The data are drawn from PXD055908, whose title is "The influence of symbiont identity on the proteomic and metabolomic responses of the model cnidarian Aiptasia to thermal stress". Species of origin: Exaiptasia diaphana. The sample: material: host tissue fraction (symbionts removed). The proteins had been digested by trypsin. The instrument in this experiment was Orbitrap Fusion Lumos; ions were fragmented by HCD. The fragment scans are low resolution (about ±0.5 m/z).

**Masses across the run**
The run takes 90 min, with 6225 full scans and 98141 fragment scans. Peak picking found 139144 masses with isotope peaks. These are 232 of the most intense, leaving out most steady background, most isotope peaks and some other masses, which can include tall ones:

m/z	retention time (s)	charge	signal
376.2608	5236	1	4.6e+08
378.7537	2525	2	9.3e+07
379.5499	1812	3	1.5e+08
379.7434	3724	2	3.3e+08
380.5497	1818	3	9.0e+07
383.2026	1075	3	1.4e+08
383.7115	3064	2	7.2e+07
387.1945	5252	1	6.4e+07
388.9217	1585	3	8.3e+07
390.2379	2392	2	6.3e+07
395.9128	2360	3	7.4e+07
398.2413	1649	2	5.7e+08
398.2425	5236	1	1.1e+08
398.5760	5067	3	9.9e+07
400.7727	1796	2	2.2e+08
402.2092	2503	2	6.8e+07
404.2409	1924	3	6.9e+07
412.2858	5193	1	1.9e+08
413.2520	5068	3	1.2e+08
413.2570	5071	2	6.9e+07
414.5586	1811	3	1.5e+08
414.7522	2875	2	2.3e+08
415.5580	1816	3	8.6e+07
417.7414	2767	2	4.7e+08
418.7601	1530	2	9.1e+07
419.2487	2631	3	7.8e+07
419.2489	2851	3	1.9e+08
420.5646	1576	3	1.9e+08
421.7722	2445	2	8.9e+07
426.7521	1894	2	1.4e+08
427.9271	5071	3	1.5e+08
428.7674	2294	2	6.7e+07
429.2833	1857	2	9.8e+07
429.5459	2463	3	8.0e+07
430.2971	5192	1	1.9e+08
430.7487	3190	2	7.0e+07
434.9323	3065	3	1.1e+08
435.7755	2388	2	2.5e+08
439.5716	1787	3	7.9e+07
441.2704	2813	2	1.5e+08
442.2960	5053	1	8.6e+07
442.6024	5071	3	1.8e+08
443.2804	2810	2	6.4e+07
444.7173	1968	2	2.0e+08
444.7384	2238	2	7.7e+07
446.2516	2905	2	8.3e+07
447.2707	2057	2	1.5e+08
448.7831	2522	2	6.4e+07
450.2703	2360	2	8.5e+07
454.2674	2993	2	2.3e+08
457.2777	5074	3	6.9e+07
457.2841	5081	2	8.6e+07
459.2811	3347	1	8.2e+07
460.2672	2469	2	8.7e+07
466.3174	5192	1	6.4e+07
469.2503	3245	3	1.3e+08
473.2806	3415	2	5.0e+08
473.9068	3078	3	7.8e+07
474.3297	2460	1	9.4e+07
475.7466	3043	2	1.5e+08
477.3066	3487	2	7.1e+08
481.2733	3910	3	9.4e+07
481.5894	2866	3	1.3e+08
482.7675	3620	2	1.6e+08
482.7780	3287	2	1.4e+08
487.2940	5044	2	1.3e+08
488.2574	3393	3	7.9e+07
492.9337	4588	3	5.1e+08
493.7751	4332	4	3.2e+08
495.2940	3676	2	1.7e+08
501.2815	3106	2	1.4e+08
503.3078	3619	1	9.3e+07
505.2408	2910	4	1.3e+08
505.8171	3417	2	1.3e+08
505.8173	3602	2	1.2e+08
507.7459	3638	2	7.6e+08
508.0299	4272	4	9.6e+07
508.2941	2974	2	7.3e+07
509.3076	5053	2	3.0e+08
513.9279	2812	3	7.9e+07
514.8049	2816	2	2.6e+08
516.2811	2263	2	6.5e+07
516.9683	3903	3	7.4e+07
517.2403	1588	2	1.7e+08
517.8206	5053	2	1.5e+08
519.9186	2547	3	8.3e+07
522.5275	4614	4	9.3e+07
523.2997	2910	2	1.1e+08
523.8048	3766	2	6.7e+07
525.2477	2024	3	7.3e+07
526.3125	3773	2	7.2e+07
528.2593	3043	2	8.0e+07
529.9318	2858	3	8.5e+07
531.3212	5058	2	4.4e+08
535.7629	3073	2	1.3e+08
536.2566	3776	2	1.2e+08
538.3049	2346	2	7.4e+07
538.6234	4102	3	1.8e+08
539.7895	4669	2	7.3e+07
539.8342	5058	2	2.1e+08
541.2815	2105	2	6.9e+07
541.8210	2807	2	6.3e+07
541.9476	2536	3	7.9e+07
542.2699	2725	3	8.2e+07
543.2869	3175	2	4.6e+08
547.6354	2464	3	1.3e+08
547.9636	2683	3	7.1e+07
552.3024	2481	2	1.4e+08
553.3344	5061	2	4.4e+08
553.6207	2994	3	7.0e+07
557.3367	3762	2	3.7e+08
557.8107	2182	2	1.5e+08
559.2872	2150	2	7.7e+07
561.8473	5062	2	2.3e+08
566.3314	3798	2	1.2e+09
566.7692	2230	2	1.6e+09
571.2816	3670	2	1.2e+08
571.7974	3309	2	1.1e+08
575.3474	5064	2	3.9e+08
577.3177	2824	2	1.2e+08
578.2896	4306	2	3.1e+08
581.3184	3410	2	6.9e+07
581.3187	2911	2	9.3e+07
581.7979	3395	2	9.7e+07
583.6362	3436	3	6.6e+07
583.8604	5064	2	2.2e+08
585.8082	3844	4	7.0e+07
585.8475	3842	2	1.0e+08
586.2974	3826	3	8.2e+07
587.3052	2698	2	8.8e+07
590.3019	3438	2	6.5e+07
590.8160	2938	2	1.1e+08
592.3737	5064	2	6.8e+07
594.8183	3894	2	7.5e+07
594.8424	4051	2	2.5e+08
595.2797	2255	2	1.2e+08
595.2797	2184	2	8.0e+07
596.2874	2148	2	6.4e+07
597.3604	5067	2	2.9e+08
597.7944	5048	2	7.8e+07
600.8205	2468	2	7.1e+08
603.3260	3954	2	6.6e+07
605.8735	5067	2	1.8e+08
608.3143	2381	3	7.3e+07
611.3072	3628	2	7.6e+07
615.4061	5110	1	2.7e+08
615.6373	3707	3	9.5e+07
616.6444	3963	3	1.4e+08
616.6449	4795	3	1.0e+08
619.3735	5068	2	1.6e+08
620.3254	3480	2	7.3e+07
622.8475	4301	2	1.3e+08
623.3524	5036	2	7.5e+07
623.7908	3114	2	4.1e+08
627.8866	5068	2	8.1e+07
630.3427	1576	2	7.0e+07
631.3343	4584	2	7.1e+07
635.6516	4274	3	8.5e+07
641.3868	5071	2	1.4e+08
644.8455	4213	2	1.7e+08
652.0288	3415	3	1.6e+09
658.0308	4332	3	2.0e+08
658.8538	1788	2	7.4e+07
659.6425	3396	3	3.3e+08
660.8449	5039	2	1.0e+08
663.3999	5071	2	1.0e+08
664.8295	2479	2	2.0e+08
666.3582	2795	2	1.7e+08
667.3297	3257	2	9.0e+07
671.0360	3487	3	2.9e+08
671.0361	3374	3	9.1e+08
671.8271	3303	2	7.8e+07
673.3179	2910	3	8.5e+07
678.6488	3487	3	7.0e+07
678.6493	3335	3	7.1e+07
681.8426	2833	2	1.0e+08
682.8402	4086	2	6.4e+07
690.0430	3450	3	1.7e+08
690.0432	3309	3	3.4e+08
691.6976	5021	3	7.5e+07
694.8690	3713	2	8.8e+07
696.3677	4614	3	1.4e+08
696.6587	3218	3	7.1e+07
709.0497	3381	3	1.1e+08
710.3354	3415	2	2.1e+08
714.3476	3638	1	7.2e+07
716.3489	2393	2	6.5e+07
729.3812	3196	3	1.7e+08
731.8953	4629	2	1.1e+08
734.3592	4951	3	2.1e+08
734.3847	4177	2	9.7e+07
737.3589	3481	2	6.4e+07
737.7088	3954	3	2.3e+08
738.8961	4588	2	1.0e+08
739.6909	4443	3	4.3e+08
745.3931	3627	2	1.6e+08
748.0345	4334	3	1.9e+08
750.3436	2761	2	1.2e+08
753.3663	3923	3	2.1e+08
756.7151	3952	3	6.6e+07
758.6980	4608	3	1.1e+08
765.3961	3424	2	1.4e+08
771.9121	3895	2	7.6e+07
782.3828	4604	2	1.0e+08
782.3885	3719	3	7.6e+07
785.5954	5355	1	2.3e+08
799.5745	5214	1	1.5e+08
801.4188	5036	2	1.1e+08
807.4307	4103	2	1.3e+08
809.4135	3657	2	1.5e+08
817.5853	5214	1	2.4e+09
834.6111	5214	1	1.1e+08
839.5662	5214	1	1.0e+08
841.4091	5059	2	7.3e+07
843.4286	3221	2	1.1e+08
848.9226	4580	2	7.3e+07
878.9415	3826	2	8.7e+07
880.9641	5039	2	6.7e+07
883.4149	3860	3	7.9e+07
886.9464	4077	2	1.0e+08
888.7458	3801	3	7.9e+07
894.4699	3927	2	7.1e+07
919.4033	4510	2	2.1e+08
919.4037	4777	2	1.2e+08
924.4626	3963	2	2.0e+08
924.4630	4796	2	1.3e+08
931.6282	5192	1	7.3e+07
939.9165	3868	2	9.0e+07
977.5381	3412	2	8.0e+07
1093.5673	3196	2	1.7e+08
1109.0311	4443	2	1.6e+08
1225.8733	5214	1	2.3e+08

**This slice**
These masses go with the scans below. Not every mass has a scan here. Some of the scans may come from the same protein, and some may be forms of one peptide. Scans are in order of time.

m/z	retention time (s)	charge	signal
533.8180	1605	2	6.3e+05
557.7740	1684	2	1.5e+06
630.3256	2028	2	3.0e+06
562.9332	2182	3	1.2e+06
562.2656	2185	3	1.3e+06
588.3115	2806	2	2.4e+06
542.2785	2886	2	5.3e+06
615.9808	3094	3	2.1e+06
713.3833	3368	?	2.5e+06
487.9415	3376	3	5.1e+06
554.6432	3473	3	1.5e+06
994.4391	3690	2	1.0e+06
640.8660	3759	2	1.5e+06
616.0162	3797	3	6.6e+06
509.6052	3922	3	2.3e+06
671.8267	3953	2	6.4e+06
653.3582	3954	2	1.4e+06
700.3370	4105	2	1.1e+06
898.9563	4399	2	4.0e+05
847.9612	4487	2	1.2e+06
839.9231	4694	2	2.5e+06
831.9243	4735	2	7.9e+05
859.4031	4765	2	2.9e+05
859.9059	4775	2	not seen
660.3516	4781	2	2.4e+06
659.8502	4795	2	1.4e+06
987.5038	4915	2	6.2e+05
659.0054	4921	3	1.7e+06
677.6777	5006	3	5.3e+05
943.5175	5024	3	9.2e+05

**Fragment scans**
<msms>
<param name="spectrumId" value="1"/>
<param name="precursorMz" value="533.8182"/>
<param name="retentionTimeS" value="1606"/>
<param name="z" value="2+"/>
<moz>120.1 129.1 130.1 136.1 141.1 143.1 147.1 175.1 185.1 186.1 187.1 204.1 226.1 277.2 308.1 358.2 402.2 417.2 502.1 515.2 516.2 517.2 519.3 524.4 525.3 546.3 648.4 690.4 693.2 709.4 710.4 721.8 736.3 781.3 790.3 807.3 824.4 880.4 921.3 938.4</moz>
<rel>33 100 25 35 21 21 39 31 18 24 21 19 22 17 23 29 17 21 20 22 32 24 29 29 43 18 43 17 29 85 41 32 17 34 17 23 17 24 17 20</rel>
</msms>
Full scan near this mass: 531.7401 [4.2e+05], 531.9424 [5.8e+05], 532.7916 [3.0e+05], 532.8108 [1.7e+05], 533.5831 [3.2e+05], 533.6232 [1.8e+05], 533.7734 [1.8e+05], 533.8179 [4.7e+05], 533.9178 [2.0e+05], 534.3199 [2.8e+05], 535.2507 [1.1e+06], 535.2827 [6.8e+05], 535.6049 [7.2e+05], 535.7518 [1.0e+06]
Hits: {"KNDPPIALAK": "high, 99%"}
What each peak is: [(147.1, "y1"), (402.2, "y4"), (515.2, "y5"), (709.4, "y7"), (824.4, "y8"), (938.4, "y9"), (358.2, "b3"), (736.3, "b7"), (129.1, "y1-H2O"), (226.1, "b2-NH3"), (710.4, "y7 13C")]

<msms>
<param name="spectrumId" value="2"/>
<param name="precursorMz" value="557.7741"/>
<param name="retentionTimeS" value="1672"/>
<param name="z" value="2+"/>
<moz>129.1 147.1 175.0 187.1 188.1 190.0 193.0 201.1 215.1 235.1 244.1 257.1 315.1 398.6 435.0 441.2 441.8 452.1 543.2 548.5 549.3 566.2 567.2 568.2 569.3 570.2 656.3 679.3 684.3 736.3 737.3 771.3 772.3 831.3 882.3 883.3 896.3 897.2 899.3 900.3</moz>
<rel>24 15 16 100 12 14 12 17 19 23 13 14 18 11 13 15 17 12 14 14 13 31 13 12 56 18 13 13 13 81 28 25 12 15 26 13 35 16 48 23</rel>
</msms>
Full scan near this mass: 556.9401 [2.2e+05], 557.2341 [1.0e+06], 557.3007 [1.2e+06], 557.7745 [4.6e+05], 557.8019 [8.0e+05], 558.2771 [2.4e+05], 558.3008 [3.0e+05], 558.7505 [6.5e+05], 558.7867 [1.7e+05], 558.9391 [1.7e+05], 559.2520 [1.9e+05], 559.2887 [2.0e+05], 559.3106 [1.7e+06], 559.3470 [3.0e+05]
Hits: {"EAETDPSPIR": "medium, 75%", "something unlisted": "very low, 25%"}
What each peak is: [(175.0, "y1"), (569.3, "y5"), (684.3, "y6"), (201.1, "b2"), (548.5, "p-H2O++"), (570.2, "y5 13C")]

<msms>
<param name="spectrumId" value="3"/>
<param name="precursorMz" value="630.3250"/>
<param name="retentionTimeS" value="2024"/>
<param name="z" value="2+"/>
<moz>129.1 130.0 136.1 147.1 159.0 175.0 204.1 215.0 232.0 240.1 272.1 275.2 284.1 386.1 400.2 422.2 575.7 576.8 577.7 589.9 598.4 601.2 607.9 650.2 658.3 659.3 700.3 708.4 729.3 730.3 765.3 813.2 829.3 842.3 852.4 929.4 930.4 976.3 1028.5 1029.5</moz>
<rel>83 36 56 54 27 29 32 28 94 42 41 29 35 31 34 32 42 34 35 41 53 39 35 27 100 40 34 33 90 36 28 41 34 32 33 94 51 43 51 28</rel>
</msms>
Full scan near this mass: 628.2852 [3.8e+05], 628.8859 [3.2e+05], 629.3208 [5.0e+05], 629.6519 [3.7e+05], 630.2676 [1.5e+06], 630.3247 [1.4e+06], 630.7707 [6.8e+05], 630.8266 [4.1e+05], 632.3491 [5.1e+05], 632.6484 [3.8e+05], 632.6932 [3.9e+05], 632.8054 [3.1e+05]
Hits: {"AC[Carbamidomethyl]VSLAGPTQAGK": "high, 99%"}
What each peak is: [(147.1, "y1"), (204.1, "y2"), (275.2, "y3"), (601.2, "y6"), (658.3, "y7"), (729.3, "y8"), (842.3, "y9"), (929.4, "y10"), (1028.5, "y11"), (232.0, "b2"), (129.1, "y1-H2O"), (215.0, "b2-NH3"), (730.3, "y8 13C"), (930.4, "y10 13C"), (1029.5, "y11 13C")]

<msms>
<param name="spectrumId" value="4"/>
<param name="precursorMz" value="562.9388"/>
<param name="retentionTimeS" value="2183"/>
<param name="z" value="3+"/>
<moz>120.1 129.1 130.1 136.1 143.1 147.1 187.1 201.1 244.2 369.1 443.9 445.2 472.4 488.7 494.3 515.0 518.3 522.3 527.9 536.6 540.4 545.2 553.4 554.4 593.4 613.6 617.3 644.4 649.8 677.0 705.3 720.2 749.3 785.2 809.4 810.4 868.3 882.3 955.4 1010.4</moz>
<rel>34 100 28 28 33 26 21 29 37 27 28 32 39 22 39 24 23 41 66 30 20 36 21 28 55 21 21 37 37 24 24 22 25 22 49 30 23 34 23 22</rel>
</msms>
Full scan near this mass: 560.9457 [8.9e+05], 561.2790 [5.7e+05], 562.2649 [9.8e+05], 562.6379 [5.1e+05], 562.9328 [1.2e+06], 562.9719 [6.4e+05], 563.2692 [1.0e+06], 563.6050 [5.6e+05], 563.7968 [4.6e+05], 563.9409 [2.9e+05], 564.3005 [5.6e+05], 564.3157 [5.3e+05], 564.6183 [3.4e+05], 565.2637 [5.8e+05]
Hits: {"EGAELLEGHDTEAGTR via the M+2 peak": "fairly high, 90%"}
What each peak is: [(749.3, "y7"), (443.9, "y8++"), (472.4, "y9++"), (536.6, "y10++"), (593.4, "y11++"), (649.8, "y12++"), (187.1, "b2"), (613.6, "b6"), (677.0, "b13++"), (617.3, "y6-NH3"), (369.1, "b4-H2O"), (705.3, "b14++ or y13-H2O++")]

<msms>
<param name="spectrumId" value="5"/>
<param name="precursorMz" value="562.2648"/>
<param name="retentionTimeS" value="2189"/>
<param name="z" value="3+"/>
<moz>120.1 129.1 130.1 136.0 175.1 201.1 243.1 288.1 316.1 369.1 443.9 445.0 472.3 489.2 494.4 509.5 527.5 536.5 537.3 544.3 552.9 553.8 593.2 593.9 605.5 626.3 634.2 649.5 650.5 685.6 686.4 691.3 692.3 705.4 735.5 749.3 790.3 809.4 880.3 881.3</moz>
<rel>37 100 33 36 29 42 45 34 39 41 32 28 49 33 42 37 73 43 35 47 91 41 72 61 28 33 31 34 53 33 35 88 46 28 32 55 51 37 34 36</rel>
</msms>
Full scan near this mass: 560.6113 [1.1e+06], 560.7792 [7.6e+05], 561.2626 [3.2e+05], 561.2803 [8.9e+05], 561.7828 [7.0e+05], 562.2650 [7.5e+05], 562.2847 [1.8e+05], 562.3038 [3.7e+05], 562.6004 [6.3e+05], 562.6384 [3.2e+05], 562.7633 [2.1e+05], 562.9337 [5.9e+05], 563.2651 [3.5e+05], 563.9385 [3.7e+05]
Hits: {"EGAELLEGHDTEAGTR": "high, 98%"}
What each peak is: [(175.1, "y1"), (634.2, "y6"), (749.3, "y7"), (443.9, "y8++"), (472.3, "y9++"), (536.5, "y10++"), (593.2, "y11++"), (705.4, "b14++ or y13-H2O++")]

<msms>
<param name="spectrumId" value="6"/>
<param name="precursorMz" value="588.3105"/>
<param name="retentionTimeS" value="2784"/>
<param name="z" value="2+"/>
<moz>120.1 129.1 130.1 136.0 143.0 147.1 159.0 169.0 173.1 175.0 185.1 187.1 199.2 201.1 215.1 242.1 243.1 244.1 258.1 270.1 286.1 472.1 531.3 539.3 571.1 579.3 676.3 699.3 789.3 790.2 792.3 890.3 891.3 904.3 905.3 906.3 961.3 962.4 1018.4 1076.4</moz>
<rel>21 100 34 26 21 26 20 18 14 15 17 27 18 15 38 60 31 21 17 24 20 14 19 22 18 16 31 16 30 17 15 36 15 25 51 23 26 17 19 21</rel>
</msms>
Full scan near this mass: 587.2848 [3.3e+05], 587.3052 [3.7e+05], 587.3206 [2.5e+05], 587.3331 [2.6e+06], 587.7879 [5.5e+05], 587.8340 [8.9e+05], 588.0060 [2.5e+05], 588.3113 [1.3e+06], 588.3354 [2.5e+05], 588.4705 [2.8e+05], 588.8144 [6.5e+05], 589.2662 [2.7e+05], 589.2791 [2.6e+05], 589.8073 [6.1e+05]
Hits: {"VDATIETDLAK": "fairly high, 90%"}
What each peak is: [(147.1, "y1"), (676.3, "y6"), (789.3, "y7"), (890.3, "y8"), (961.3, "y9"), (1076.4, "y10"), (215.1, "b2"), (286.1, "b3"), (129.1, "y1-H2O"), (201.1, "y2-NH3"), (187.1, "a2"), (258.1, "a3"), (472.1, "y9-H2O++ or a5"), (579.3, "p-H2O++"), (790.2, "y7 13C"), (891.3, "y8 13C"), (962.4, "y9 13C")]

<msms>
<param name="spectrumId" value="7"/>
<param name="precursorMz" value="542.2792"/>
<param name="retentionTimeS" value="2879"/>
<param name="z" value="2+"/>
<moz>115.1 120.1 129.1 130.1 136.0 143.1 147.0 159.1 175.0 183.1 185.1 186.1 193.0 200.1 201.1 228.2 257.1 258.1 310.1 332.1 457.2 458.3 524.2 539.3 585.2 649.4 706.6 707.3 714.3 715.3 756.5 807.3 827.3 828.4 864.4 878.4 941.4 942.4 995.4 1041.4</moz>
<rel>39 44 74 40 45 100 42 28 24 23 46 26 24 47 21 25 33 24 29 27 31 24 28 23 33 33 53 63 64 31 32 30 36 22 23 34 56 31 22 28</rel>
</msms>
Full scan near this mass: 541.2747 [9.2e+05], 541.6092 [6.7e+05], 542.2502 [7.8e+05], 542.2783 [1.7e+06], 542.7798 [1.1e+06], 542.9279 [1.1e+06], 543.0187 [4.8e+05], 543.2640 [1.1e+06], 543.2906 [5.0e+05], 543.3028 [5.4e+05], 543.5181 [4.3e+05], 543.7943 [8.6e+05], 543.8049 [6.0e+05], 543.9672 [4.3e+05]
Hits: {"AANLEQFYK": "high, 99%"}
What each peak is: [(147.0, "y1"), (310.1, "y2"), (457.2, "y3"), (585.2, "y4"), (714.3, "y5"), (827.3, "y6"), (941.4, "y7"), (143.1, "b2"), (257.1, "b3"), (129.1, "y1-H2O"), (995.4, "y8-NH3"), (115.1, "a2"), (120.1, "Imm-F"), (136.0, "Imm-Y"), (715.3, "y5 13C"), (828.4, "y6 13C"), (942.4, "y7 13C")]

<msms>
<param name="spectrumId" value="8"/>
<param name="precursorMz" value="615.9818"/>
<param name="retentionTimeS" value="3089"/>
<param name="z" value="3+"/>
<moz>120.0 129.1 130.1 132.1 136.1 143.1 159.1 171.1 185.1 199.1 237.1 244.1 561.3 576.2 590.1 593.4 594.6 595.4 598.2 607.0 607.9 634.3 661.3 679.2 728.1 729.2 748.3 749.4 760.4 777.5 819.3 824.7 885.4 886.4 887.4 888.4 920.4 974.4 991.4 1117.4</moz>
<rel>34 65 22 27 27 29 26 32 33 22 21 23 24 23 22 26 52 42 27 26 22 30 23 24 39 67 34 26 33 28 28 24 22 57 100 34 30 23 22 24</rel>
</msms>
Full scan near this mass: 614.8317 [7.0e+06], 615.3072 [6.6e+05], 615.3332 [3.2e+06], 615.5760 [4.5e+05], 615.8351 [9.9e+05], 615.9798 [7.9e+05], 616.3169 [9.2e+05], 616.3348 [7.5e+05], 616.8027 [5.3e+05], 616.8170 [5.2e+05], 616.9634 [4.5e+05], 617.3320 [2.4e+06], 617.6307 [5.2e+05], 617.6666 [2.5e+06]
Hits: {"AGTYSVFEATASAESVKK": "high, 99%"}
What each peak is: [(590.1, "y5"), (661.3, "y6"), (748.3, "y7"), (819.3, "y8"), (920.4, "y9"), (991.4, "y10"), (634.3, "y12++"), (593.4, "b12++"), (974.4, "y10-NH3"), (777.5, "b16-H2O++"), (129.1, "b2 or y1-H2O"), (561.3, "y11++ or b6-H2O"), (120.0, "Imm-F"), (136.1, "Imm-Y")]

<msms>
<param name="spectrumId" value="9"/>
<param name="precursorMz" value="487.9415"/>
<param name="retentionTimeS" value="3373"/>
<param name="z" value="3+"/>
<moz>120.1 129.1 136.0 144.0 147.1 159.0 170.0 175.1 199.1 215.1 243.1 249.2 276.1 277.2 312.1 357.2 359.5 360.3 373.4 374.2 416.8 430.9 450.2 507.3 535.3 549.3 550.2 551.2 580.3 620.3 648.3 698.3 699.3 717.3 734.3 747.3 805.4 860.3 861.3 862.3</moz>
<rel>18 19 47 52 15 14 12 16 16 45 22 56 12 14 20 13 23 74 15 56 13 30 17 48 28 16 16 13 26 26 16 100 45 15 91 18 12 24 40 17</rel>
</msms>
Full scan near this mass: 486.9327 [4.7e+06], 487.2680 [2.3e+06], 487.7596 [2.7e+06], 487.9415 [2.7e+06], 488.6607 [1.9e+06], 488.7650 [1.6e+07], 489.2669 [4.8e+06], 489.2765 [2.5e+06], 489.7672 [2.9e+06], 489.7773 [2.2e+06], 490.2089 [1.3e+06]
Hits: {"GDLQETGLVVFKR": "fairly high, 90%"}
What each peak is: [(175.1, "y1"), (450.2, "y3"), (549.3, "y4"), (648.3, "y5"), (430.9, "y11+++"), (120.1, "Imm-F")]

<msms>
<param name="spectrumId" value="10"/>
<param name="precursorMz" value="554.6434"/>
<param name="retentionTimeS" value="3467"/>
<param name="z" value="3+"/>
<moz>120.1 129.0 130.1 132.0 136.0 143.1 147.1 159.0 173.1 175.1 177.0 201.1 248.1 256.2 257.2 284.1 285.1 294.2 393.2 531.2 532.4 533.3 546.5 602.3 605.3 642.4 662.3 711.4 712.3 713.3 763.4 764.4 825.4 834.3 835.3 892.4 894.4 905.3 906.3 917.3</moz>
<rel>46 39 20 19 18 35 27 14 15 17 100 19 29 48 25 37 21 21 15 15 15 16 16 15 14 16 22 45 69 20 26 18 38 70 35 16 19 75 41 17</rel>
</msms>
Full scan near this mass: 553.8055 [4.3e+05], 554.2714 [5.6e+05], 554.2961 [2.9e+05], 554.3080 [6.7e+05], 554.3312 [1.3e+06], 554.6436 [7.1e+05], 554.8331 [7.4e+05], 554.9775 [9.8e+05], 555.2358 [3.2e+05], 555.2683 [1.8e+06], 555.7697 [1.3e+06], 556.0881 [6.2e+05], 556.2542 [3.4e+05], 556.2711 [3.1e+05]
Hits: {"VEKGDLQETGLVVFK": "high, 99%"}
What each peak is: [(147.1, "y1"), (294.2, "y2"), (393.2, "y3"), (605.3, "y5"), (662.3, "y6"), (763.4, "y7"), (892.4, "y8"), (642.4, "b6"), (129.0, "y1-H2O"), (201.1, "a2"), (120.1, "Imm-F")]

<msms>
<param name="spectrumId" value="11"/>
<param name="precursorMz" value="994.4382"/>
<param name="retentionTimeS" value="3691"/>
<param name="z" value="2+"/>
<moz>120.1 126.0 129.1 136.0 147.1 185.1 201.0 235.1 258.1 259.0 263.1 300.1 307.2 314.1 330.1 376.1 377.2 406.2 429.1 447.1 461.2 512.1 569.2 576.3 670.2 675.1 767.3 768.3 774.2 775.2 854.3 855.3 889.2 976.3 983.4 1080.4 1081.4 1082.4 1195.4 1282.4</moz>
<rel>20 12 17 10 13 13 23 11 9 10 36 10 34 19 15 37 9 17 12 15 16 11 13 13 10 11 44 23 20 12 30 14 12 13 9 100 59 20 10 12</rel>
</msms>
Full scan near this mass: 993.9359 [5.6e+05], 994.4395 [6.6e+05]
Hits: {"FDLAEESDPESPTYVC[Carbamidomethyl]K via the M+1 peak": "high, 99%"}
What each peak is: [(147.1, "y1"), (307.2, "y2"), (406.2, "y3"), (569.2, "y4"), (670.2, "y5"), (767.3, "y6"), (854.3, "y7"), (983.4, "y8"), (1080.4, "y9"), (1195.4, "y10"), (1282.4, "y11"), (263.1, "b2"), (376.1, "b3"), (447.1, "b4"), (576.3, "b5"), (129.1, "y1-H2O"), (429.1, "b4-H2O"), (774.2, "b7-H2O"), (889.2, "b8-H2O"), (235.1, "a2"), (136.0, "Imm-Y"), (377.2, "b3 13C"), (768.3, "y6 13C"), (775.2, "b7-H2O 13C"), (855.3, "y7 13C"), (1081.4, "y9 13C")]

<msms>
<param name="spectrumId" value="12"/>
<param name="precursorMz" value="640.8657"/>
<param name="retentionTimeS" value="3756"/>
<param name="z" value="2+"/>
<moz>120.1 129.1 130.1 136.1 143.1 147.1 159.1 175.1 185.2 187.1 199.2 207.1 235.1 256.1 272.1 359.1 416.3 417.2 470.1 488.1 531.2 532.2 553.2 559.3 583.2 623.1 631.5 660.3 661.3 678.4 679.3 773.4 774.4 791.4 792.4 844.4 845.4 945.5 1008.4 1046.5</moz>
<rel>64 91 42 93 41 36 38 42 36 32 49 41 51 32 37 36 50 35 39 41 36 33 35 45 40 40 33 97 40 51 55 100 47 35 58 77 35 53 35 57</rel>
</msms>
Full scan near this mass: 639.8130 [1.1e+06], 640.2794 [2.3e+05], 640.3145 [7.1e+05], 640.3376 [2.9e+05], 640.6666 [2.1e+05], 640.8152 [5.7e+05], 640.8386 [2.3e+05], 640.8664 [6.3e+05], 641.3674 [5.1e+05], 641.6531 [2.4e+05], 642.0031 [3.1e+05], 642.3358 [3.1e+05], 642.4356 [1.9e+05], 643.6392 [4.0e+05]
Hits: {"YATTAITASILR": "high, 99%"}
What each peak is: [(175.1, "y1"), (488.1, "y4"), (559.3, "y5"), (660.3, "y6"), (773.4, "y7"), (844.4, "y8"), (945.5, "y9"), (1046.5, "y10"), (235.1, "b2"), (207.1, "a2"), (661.3, "y6 13C"), (774.4, "y7 13C"), (845.4, "y8 13C")]

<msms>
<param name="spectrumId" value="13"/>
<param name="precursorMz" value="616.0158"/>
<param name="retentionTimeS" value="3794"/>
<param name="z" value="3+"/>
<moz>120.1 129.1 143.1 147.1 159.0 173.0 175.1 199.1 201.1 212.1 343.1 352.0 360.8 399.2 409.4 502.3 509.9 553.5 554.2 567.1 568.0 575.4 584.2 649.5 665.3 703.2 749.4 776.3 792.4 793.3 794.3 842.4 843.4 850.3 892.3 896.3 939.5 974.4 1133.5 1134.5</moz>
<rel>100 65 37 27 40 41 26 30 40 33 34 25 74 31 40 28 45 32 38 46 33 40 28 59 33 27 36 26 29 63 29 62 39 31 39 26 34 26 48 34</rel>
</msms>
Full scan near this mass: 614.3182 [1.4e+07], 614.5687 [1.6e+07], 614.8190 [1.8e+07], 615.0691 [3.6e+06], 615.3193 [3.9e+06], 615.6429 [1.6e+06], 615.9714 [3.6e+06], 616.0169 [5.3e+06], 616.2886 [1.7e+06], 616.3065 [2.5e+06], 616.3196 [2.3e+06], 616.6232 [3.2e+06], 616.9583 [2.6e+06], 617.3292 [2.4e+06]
Hits: {"ADPNWKPPPPAVLTLTK via the M+1 peak": "fairly high, 90%"}
What each peak is: [(147.1, "y1"), (575.4, "y5"), (842.4, "y8"), (939.5, "y9"), (1133.5, "y11"), (584.2, "b5"), (502.3, "b9++"), (850.3, "b16++"), (792.4, "b7-NH3"), (567.1, "y11++ or b5-NH3"), (159.0, "Imm-W"), (843.4, "y8 13C"), (1134.5, "y11 13C")]

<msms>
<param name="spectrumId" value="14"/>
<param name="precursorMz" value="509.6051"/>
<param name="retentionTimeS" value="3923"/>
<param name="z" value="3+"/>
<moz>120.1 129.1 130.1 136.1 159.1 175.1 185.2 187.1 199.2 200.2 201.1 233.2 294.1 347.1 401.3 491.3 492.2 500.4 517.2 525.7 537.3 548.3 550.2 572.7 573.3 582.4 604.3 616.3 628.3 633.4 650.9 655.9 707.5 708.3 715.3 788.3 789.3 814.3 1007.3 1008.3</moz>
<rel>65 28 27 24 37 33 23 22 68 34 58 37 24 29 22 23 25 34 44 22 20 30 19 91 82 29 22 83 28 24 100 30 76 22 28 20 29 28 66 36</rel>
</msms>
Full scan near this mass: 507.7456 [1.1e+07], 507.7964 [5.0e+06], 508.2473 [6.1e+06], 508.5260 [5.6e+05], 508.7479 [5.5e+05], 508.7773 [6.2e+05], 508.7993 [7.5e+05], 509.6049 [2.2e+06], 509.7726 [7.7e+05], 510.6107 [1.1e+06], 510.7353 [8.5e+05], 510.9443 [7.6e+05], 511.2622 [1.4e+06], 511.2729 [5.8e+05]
Hits: {"LLGVHGDDGDFLIR": "high, 99%"}
What each peak is: [(175.1, "y1"), (401.3, "y3"), (201.1, "y3++"), (548.3, "y4"), (1007.3, "y9"), (572.7, "y10++"), (650.9, "y12++"), (707.5, "y13++"), (347.1, "b7++"), (199.2, "a2"), (492.2, "a5"), (120.1, "Imm-F"), (1008.3, "y9 13C")]

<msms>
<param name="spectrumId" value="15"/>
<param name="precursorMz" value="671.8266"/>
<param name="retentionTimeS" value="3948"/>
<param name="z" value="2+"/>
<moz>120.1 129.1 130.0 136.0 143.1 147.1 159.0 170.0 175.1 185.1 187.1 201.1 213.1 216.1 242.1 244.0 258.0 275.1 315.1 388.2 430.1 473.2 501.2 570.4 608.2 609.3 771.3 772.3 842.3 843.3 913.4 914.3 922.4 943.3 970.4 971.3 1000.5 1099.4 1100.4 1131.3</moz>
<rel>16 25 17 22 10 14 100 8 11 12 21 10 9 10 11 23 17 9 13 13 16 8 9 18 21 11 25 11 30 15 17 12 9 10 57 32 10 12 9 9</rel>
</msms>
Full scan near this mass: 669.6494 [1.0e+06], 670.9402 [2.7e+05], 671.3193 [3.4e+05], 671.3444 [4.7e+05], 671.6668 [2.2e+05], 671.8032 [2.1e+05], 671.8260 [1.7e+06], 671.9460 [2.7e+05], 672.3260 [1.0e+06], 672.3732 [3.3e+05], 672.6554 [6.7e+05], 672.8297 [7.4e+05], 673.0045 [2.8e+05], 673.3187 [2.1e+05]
Hits: {"DAWGAAYGYIQK": "high, 99%"}
What each peak is: [(147.1, "y1"), (275.1, "y2"), (388.2, "y3"), (608.2, "y5"), (771.3, "y6"), (842.3, "y7"), (913.4, "y8"), (970.4, "y9"), (187.1, "b2"), (430.1, "b4"), (501.2, "b5"), (258.0, "y2-NH3"), (473.2, "a5"), (136.0, "Imm-Y"), (159.0, "Imm-W"), (609.3, "y5 13C"), (772.3, "y6 13C"), (843.3, "y7 13C"), (914.3, "y8 13C"), (971.3, "y9 13C")]

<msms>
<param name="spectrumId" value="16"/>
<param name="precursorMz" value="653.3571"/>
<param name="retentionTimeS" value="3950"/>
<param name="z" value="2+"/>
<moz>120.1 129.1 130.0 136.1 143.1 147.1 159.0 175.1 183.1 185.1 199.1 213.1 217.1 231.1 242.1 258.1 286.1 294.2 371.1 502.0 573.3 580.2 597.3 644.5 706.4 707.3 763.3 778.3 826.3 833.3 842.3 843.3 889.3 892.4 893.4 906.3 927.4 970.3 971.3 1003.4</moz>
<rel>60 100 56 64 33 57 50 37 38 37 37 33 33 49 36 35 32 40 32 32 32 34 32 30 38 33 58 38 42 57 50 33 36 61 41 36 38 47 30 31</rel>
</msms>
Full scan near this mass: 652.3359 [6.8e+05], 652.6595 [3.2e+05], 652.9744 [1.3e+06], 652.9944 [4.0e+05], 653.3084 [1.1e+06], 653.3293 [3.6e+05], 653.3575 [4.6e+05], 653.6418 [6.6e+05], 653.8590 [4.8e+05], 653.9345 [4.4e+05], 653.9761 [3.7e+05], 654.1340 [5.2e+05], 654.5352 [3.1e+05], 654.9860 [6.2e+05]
Against scan 10, the neutral mass is about 356.21 Da lighter. Recurring here: scan 10's y1, y2, y7 and y8. Moved by the same mass: that scan's b6 to 286.1 (b3 here).
Hits: {"GDLQETGLVVFK": "fairly high, 90%"}
What each peak is: [(147.1, "y1"), (294.2, "y2"), (763.3, "y7"), (892.4, "y8"), (286.1, "b3"), (129.1, "y1-H2O"), (258.1, "a3"), (644.5, "p-H2O++"), (120.1, "Imm-F"), (893.4, "y8 13C")]

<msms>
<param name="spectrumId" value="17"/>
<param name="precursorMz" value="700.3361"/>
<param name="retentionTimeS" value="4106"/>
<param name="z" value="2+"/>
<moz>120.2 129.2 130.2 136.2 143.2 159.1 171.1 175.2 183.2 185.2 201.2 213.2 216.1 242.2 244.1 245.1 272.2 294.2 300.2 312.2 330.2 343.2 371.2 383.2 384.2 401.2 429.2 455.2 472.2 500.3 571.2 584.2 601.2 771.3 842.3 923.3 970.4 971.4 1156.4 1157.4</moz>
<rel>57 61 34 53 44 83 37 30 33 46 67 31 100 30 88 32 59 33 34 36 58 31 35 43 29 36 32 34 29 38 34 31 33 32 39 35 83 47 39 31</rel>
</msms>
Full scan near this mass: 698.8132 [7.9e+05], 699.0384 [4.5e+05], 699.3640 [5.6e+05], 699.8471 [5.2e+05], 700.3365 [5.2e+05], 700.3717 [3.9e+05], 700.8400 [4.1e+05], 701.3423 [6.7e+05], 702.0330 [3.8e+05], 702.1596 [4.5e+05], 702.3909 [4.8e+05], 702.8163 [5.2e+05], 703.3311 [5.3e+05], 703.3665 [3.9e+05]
Hits: {"D[Carbamidomethyl]AWGAAYGYIQK": "very low, 25%", "[Carbamidomethyl]-DAWGAAYGYIQK": "very low, 15%", "something unlisted": "low, 60%"}
What each peak is, assuming the first: [(771.3, "y6"), (842.3, "y7"), (970.4, "y9"), (1156.4, "y10"), (244.1, "b2"), (216.1, "a2"), (136.2, "Imm-Y"), (159.1, "Imm-W"), (971.4, "y9 13C"), (1157.4, "y10 13C")]

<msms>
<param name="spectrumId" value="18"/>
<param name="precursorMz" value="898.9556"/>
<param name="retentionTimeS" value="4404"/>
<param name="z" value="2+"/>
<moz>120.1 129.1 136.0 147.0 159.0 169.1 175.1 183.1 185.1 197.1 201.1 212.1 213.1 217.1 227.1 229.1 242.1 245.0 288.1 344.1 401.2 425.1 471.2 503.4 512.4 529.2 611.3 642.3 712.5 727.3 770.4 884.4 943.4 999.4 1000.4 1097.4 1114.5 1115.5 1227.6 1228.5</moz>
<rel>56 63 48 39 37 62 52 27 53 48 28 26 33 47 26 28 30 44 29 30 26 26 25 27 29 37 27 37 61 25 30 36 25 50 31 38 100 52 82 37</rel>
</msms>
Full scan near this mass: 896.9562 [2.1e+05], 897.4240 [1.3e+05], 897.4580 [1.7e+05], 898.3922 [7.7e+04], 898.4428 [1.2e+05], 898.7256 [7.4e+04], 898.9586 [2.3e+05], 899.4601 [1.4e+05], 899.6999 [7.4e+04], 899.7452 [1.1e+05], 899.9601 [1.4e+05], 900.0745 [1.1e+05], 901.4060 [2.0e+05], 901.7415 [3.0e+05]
Hits: {"DEEPVLDDNQIQLIR": "high, 99%"}
What each peak is: [(175.1, "y1"), (288.1, "y2"), (401.2, "y3"), (529.2, "y4"), (642.3, "y5"), (770.4, "y6"), (884.4, "y7"), (999.4, "y8"), (1114.5, "y9"), (1227.6, "y10"), (712.5, "y12++"), (245.0, "b2"), (471.2, "b4"), (512.4, "y4-NH3"), (227.1, "b2-H2O"), (217.1, "a2"), (1000.4, "y8 13C"), (1115.5, "y9 13C"), (1228.5, "y10 13C")]

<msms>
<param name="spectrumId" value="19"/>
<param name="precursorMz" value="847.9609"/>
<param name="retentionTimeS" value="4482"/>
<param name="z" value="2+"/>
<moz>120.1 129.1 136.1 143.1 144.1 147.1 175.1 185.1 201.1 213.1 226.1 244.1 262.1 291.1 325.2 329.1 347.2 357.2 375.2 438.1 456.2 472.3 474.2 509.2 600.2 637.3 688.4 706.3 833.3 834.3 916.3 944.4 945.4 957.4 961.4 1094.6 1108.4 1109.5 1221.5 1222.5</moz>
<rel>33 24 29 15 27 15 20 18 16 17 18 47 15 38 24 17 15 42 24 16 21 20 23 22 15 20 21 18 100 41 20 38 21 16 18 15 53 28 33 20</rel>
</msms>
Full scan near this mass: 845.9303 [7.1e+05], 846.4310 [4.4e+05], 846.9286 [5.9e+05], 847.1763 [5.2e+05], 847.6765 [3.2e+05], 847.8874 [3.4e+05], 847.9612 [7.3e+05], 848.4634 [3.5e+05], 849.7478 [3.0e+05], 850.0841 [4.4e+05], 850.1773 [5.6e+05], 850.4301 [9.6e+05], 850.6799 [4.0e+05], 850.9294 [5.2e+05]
Hits: {"SSSIVLFQPVQFQSK": "high, 99%"}
What each peak is: [(509.2, "y4"), (637.3, "y5"), (833.3, "y7"), (961.4, "y8"), (1108.4, "y9"), (1221.5, "y10"), (175.1, "b2"), (262.1, "b3"), (375.2, "b4"), (474.2, "b5"), (129.1, "y1-H2O"), (944.4, "y8-NH3"), (472.3, "y8-H2O++"), (244.1, "b3-H2O"), (357.2, "b4-H2O"), (456.2, "b5-H2O"), (347.2, "a4"), (706.3, "a7"), (147.1, "y1 or a2"), (120.1, "Imm-F"), (834.3, "y7 13C"), (945.4, "y8-NH3 13C"), (1109.5, "y9 13C"), (1222.5, "y10 13C")]

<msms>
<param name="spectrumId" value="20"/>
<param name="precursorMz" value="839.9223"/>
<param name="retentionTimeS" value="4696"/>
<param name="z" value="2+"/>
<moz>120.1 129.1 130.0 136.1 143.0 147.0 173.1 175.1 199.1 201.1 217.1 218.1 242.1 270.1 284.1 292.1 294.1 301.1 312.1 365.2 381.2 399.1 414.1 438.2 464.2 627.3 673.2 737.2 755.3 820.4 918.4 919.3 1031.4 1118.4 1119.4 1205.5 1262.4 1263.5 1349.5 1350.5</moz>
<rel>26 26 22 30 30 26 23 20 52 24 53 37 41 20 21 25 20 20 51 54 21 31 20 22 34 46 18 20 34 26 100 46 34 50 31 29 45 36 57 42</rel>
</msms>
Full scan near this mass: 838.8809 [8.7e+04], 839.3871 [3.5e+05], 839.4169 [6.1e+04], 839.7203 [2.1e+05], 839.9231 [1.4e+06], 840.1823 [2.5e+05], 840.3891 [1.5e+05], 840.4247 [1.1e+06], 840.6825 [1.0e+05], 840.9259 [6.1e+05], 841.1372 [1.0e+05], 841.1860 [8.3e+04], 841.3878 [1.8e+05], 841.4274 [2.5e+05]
Hits: {"ESISGSSIYQYVFAK": "high, 99%"}
What each peak is: [(147.0, "y1"), (218.1, "y2"), (365.2, "y3"), (464.2, "y4"), (627.3, "y5"), (755.3, "y6"), (918.4, "y7"), (1031.4, "y8"), (1118.4, "y9"), (1205.5, "y10"), (1262.4, "y11"), (1349.5, "y12"), (217.1, "b2"), (129.1, "y1-H2O"), (201.1, "y2-NH3"), (737.2, "y6-H2O"), (199.1, "b2-H2O"), (312.1, "b3-H2O"), (399.1, "b4-H2O"), (120.1, "Imm-F"), (136.1, "Imm-Y"), (919.3, "y7 13C"), (1119.4, "y9 13C"), (1263.5, "y11 13C"), (1350.5, "y12 13C")]

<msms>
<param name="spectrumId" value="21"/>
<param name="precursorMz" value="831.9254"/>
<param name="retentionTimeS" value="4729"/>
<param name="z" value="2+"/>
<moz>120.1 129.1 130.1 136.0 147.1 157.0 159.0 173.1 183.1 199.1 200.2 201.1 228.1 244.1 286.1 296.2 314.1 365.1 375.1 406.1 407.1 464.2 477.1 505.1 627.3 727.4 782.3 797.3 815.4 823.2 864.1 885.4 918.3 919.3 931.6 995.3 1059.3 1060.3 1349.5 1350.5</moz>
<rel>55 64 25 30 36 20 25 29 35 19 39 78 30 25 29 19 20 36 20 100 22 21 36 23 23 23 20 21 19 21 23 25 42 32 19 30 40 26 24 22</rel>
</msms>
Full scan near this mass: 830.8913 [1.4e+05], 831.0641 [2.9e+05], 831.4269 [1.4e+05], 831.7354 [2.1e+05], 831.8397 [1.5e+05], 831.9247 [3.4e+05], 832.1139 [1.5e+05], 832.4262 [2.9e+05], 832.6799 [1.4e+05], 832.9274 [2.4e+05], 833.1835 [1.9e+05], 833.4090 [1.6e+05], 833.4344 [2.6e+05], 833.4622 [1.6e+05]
Hits: {"EAISGSSIYQYVFAK": "high, 99%"}
What each peak is: [(147.1, "y1"), (365.1, "y3"), (464.2, "y4"), (627.3, "y5"), (918.3, "y7"), (1349.5, "y12"), (201.1, "b2"), (314.1, "b3"), (129.1, "y1-H2O"), (200.2, "y2-H2O"), (183.1, "b2-H2O"), (296.2, "b3-H2O"), (727.4, "b8-H2O"), (173.1, "a2"), (286.1, "a3"), (120.1, "Imm-F"), (136.0, "Imm-Y"), (919.3, "y7 13C"), (1350.5, "y12 13C")]

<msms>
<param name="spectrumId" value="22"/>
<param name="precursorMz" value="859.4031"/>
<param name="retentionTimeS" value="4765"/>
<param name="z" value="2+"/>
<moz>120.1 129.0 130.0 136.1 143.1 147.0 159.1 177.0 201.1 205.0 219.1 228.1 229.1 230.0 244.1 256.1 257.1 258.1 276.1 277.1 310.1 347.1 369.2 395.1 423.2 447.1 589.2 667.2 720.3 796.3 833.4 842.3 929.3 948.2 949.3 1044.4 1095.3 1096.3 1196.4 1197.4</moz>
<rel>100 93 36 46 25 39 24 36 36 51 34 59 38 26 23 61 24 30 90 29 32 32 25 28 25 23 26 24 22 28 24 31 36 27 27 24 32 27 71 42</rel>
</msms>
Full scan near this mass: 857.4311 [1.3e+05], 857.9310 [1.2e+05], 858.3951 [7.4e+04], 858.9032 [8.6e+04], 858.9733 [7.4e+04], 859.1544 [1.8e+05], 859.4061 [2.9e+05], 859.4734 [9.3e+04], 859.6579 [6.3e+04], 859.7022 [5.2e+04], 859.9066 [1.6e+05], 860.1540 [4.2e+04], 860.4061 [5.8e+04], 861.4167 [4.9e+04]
Hits: {"GFAFVTFDDEEIAEK": "high, 99%"}
What each peak is: [(147.0, "y1"), (347.1, "y3"), (589.2, "y5"), (833.4, "y7"), (948.2, "y8"), (1095.3, "y9"), (1196.4, "y10"), (205.0, "b2"), (423.2, "b4"), (129.0, "y1-H2O"), (177.0, "a2"), (395.1, "a4"), (276.1, "y2 or b3"), (120.1, "Imm-F"), (1096.3, "y9 13C"), (1197.4, "y10 13C")]

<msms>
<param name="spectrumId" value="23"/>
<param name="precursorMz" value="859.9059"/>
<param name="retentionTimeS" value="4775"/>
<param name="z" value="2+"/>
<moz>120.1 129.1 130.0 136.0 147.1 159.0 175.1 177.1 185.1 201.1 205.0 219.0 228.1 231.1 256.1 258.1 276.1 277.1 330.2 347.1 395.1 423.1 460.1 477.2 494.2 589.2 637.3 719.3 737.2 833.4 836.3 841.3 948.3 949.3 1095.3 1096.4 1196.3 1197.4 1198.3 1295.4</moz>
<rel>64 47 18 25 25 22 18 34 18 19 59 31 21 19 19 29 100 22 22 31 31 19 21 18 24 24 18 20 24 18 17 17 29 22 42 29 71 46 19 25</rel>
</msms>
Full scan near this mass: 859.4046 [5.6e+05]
Hits: {"GFAFVTFDDEEIAEK via the M+1 peak": "high, 99%"}
What each peak is: [(147.1, "y1"), (347.1, "y3"), (460.1, "y4"), (589.2, "y5"), (833.4, "y7"), (948.3, "y8"), (1095.3, "y9"), (1196.3, "y10"), (1295.4, "y11"), (205.0, "b2"), (423.1, "b4"), (129.1, "y1-H2O"), (330.2, "y3-NH3"), (177.1, "a2"), (395.1, "a4"), (494.2, "a5"), (258.1, "b3-H2O or y2-H2O"), (276.1, "y2 or b3"), (120.1, "Imm-F"), (949.3, "y8 13C"), (1096.4, "y9 13C"), (1197.4, "y10 13C")]

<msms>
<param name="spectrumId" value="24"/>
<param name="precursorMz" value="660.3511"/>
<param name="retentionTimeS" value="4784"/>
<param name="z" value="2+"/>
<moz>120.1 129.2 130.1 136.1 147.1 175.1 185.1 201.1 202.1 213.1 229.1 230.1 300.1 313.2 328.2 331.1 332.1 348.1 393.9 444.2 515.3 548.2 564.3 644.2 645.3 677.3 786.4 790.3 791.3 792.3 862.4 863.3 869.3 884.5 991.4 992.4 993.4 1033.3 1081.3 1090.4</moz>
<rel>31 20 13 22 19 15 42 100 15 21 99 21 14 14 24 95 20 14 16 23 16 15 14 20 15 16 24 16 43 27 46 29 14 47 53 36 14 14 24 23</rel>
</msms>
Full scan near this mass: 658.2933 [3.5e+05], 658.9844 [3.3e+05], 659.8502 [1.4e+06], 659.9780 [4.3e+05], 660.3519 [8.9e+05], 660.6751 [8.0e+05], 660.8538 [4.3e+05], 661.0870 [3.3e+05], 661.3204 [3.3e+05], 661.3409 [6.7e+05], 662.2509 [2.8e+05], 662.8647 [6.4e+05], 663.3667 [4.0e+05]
Hits: {"DLVEAFEALPSK via the M+1 peak": "high, 99%"}
What each peak is: [(147.1, "y1"), (331.1, "y3"), (444.2, "y4"), (515.3, "y5"), (644.2, "y6"), (791.3, "y7"), (862.4, "y8"), (991.4, "y9"), (1090.4, "y10"), (229.1, "b2"), (328.2, "b3"), (313.2, "y3-H2O"), (786.4, "b7-H2O"), (201.1, "a2"), (300.1, "a3"), (120.1, "Imm-F"), (792.3, "y7 13C"), (863.3, "y8 13C"), (992.4, "y9 13C")]

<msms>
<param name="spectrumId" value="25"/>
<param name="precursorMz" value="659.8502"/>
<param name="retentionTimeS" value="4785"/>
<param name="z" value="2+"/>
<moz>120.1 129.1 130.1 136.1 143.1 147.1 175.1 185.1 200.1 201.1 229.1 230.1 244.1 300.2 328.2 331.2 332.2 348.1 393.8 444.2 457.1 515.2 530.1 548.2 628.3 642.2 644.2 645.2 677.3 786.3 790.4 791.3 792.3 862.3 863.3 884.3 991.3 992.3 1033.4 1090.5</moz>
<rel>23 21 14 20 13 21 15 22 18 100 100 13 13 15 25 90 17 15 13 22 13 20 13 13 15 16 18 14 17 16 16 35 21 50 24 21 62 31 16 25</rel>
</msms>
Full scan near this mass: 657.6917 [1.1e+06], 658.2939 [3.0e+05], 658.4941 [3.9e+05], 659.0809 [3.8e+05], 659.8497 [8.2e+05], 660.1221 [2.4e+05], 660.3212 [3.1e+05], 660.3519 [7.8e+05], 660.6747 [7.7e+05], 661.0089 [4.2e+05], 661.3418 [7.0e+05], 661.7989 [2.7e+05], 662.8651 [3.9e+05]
Hits: {"DLVEAFEALPSK": "high, 99%"}
What each peak is: [(147.1, "y1"), (331.2, "y3"), (444.2, "y4"), (515.2, "y5"), (644.2, "y6"), (791.3, "y7"), (862.3, "y8"), (991.3, "y9"), (1090.5, "y10"), (229.1, "b2"), (328.2, "b3"), (457.1, "b4"), (129.1, "y1-H2O"), (786.3, "b7-H2O"), (201.1, "a2"), (300.2, "a3"), (120.1, "Imm-F"), (792.3, "y7 13C"), (863.3, "y8 13C"), (992.3, "y9 13C")]

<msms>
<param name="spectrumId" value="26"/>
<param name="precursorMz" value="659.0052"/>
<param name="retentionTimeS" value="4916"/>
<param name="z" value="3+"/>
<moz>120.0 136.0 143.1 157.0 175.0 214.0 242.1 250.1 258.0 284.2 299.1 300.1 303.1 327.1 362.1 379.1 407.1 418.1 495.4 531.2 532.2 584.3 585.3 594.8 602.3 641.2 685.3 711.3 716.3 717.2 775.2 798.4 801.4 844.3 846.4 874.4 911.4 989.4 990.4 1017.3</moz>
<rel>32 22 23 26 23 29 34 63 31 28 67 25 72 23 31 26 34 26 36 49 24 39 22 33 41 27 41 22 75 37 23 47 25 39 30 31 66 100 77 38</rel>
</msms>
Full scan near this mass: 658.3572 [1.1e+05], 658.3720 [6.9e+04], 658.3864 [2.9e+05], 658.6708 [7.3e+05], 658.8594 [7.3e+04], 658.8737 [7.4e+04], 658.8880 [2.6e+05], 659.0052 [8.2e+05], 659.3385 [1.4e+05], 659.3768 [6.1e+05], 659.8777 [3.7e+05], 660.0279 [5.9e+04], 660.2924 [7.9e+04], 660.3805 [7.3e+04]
Hits: {"IGIAPFSDDTLQNAIDQR via the M+1 peak": "high, 99%"}
What each peak is: [(175.0, "y1"), (303.1, "y2"), (418.1, "y3"), (531.2, "y4"), (602.3, "y5"), (716.3, "y6"), (844.3, "y7"), (846.4, "y15++"), (284.2, "b3"), (801.4, "b8"), (1017.3, "b10"), (157.0, "y1-H2O"), (143.1, "a2"), (327.1, "a4"), (120.0, "Imm-F"), (717.2, "y6 13C")]

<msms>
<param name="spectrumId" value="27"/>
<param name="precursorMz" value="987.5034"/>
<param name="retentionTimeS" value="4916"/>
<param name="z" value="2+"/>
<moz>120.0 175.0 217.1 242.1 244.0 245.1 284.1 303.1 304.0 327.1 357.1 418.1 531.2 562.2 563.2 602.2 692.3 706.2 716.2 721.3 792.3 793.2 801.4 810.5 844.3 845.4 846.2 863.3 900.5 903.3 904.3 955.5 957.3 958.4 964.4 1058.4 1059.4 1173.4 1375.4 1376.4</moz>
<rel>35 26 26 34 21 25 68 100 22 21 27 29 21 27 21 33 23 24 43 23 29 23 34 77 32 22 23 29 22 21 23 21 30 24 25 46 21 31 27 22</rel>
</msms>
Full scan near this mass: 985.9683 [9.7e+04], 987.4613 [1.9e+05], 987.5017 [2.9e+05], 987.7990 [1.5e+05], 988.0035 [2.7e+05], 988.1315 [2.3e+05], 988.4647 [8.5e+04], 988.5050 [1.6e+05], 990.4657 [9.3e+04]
Hits: {"IGIAPFSDDTLQNAIDQR": "high, 99%"}
What each peak is: [(175.0, "y1"), (303.1, "y2"), (418.1, "y3"), (531.2, "y4"), (602.2, "y5"), (716.2, "y6"), (844.3, "y7"), (957.3, "y8"), (1058.4, "y9"), (1173.4, "y10"), (1375.4, "y12"), (810.5, "y14++"), (284.1, "b3"), (801.4, "b8"), (327.1, "a4"), (120.0, "Imm-F"), (845.4, "y7 13C"), (1059.4, "y9 13C"), (1376.4, "y12 13C")]

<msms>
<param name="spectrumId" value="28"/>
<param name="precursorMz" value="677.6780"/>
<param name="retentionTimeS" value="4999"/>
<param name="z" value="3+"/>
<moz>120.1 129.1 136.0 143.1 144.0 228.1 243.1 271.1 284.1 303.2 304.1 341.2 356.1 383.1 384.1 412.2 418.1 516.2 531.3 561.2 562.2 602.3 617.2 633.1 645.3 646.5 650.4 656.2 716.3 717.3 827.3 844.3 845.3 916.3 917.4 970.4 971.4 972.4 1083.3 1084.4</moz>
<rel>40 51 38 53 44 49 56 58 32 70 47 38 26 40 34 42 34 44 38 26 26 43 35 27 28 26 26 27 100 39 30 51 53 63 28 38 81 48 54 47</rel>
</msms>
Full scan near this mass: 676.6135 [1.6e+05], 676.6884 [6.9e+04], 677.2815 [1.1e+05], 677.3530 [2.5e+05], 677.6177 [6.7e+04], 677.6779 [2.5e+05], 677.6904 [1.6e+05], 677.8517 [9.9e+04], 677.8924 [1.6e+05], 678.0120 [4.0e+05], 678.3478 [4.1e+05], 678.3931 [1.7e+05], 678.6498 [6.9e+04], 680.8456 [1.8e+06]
Compared with scan 27, the neutral mass is about 57.02 Da heavier. The peaks in common include scan 27's y2, y3, y4, y5, y6 and y7. Shifted by that mass: that scan's b3 to 341.2.
Hits: {"[Carbamidomethyl]-IGIAPFSDDTLQNAIDQR": "medium, 75%", "something unlisted": "very low, 25%"}
What each peak is: [(303.2, "y2"), (418.1, "y3"), (531.3, "y4"), (602.3, "y5"), (716.3, "y6"), (844.3, "y7"), (228.1, "b2"), (341.2, "b3"), (412.2, "b4"), (656.2, "b6"), (827.3, "y7-NH3"), (143.1, "a1"), (120.1, "Imm-F"), (717.3, "y6 13C")]

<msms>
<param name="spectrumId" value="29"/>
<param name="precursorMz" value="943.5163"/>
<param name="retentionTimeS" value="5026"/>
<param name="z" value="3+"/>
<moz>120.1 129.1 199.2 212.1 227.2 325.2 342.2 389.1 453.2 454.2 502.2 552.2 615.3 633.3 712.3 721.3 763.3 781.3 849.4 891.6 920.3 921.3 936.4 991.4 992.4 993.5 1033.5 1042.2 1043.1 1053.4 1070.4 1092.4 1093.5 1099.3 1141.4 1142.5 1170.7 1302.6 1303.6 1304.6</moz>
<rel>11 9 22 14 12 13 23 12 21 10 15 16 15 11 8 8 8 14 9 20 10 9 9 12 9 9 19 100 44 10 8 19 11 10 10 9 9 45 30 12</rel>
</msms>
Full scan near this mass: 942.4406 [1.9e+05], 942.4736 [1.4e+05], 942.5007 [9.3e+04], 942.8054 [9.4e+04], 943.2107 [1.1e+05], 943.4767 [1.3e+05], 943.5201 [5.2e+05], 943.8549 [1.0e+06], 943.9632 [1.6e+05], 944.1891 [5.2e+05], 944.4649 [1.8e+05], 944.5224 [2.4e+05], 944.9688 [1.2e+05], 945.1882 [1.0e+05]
Hits: {"ILDFGSIPNLQVTQPITAAQSYRPAK": "high, 99%"}
What each peak is: [(721.3, "y6"), (849.4, "y7"), (920.3, "y8"), (991.4, "y9"), (1092.4, "y10"), (1302.6, "y12"), (936.4, "y17++"), (993.5, "y18++"), (1042.2, "y19++"), (227.2, "b2"), (342.2, "b3"), (633.3, "b6"), (1070.4, "b10"), (129.1, "y1-H2O"), (453.2, "y4-H2O"), (615.3, "b6-H2O"), (199.2, "a2"), (1170.7, "y22++ or b22-H2O++"), (120.1, "Imm-F"), (992.4, "y9 13C"), (1093.5, "y10 13C"), (1303.6, "y12 13C")]

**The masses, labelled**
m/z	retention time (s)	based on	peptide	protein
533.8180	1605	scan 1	KNDPPIALAK	Protein disulfide-isomerase (A0A913XLJ2)
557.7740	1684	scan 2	EAETDPSPIR (uncertain)	a variant or close relative of MACPF domain-containing protein (A0A913YHK5), if the peptide is right
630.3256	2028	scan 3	AC[Carbamidomethyl]VSLAGPTQAGK	MACPF domain-containing protein (A0A913YHK5)
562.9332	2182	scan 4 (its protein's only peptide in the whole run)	EGAELLEGHDTEAGTR via the M+2 peak	Uncharacterized protein (A0A913X9C8) (rests on one peptide)
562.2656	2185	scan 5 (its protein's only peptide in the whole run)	EGAELLEGHDTEAGTR	Uncharacterized protein (A0A913X9C8) (rests on one peptide)
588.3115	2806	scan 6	VDATIETDLAK	Protein disulfide-isomerase (A0A913XLJ2)
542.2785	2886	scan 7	AANLEQFYK	MACPF domain-containing protein (A0A913YHK5)
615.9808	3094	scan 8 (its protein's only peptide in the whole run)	AGTYSVFEATASAESVKK	Peptidase C14 caspase domain-containing protein (A0A913XZ59) (rests on one peptide)
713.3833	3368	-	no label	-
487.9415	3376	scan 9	GDLQETGLVVFKR	Globin domain-containing protein (A0A913Y4A1)
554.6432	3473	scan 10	VEKGDLQETGLVVFK	Globin domain-containing protein (A0A913Y4A1)
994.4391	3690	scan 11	FDLAEESDPESPTYVC[Carbamidomethyl]K via the M+1 peak	MACPF domain-containing protein (A0A913YHK5)
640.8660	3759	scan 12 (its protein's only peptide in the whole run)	YATTAITASILR	Aspartyl aminopeptidase (A0A913WXT3) (rests on one peptide)
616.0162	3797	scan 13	ADPNWKPPPPAVLTLTK via the M+1 peak	Protein disulfide-isomerase (A0A913XLJ2)
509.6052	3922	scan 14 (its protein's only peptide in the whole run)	LLGVHGDDGDFLIR	Uncharacterized protein (A0A913WR38) (rests on one peptide)
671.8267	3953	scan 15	DAWGAAYGYIQK	Globin domain-containing protein (A0A913Y4A1)
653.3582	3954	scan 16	GDLQETGLVVFK	Globin domain-containing protein (A0A913Y4A1)
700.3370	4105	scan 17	D[Carbamidomethyl]AWGAAYGYIQK (only a guess)	Globin domain-containing protein (A0A913Y4A1), if the peptide is right
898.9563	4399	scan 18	DEEPVLDDNQIQLIR	Globin domain-containing protein (A0A913Y4A1)
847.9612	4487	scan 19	SSSIVLFQPVQFQSK	Protein disulfide-isomerase (A0A913XLJ2)
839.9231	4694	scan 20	ESISGSSIYQYVFAK	MACPF domain-containing protein (A0A913YHK5)
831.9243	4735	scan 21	EAISGSSIYQYVFAK	a variant or close relative of MACPF domain-containing protein (A0A913YHK5)
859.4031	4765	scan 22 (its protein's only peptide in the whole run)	GFAFVTFDDEEIAEK	RRM domain-containing protein (A0A913YWD3) (rests on one peptide)
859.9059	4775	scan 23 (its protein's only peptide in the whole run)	GFAFVTFDDEEIAEK via the M+1 peak	RRM domain-containing protein (A0A913YWD3) (rests on one peptide)
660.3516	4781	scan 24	DLVEAFEALPSK via the M+1 peak	MACPF domain-containing protein (A0A913YHK5)
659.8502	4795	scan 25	DLVEAFEALPSK	MACPF domain-containing protein (A0A913YHK5)
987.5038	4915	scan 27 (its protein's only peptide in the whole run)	IGIAPFSDDTLQNAIDQR	Uncharacterized protein (A0A913YIJ0) (rests on one peptide)
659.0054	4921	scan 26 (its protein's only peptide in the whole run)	IGIAPFSDDTLQNAIDQR via the M+1 peak	Uncharacterized protein (A0A913YIJ0) (rests on one peptide)
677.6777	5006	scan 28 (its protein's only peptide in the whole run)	[Carbamidomethyl]-IGIAPFSDDTLQNAIDQR (uncertain)	Uncharacterized protein (A0A913YIJ0), if the peptide is right (rests on one peptide)
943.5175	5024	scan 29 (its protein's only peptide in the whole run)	ILDFGSIPNLQVTQPITAAQSYRPAK	Small ribosomal subunit protein eS17 (A0A913XR22) (rests on one peptide)

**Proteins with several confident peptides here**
- Scans 1, 6, 13 and 19: 4 peptides of Protein disulfide-isomerase (A0A913XLJ2). These scans cover residues 171-187, 228-248 and 355-369 of its 645 residues.
- Scans 3, 7, 11, 20, 21, 24 and 25: 6 peptides of MACPF domain-containing protein (A0A913YHK5) or of its close relatives. Scan 2 may belong here too.
- Scans 9, 10, 15, 16 and 18: 5 peptides of Globin domain-containing protein (A0A913Y4A1). These scans cover residues 19-33, 39-54 and 147-158 of its 165 residues. Scan 17 may belong here too.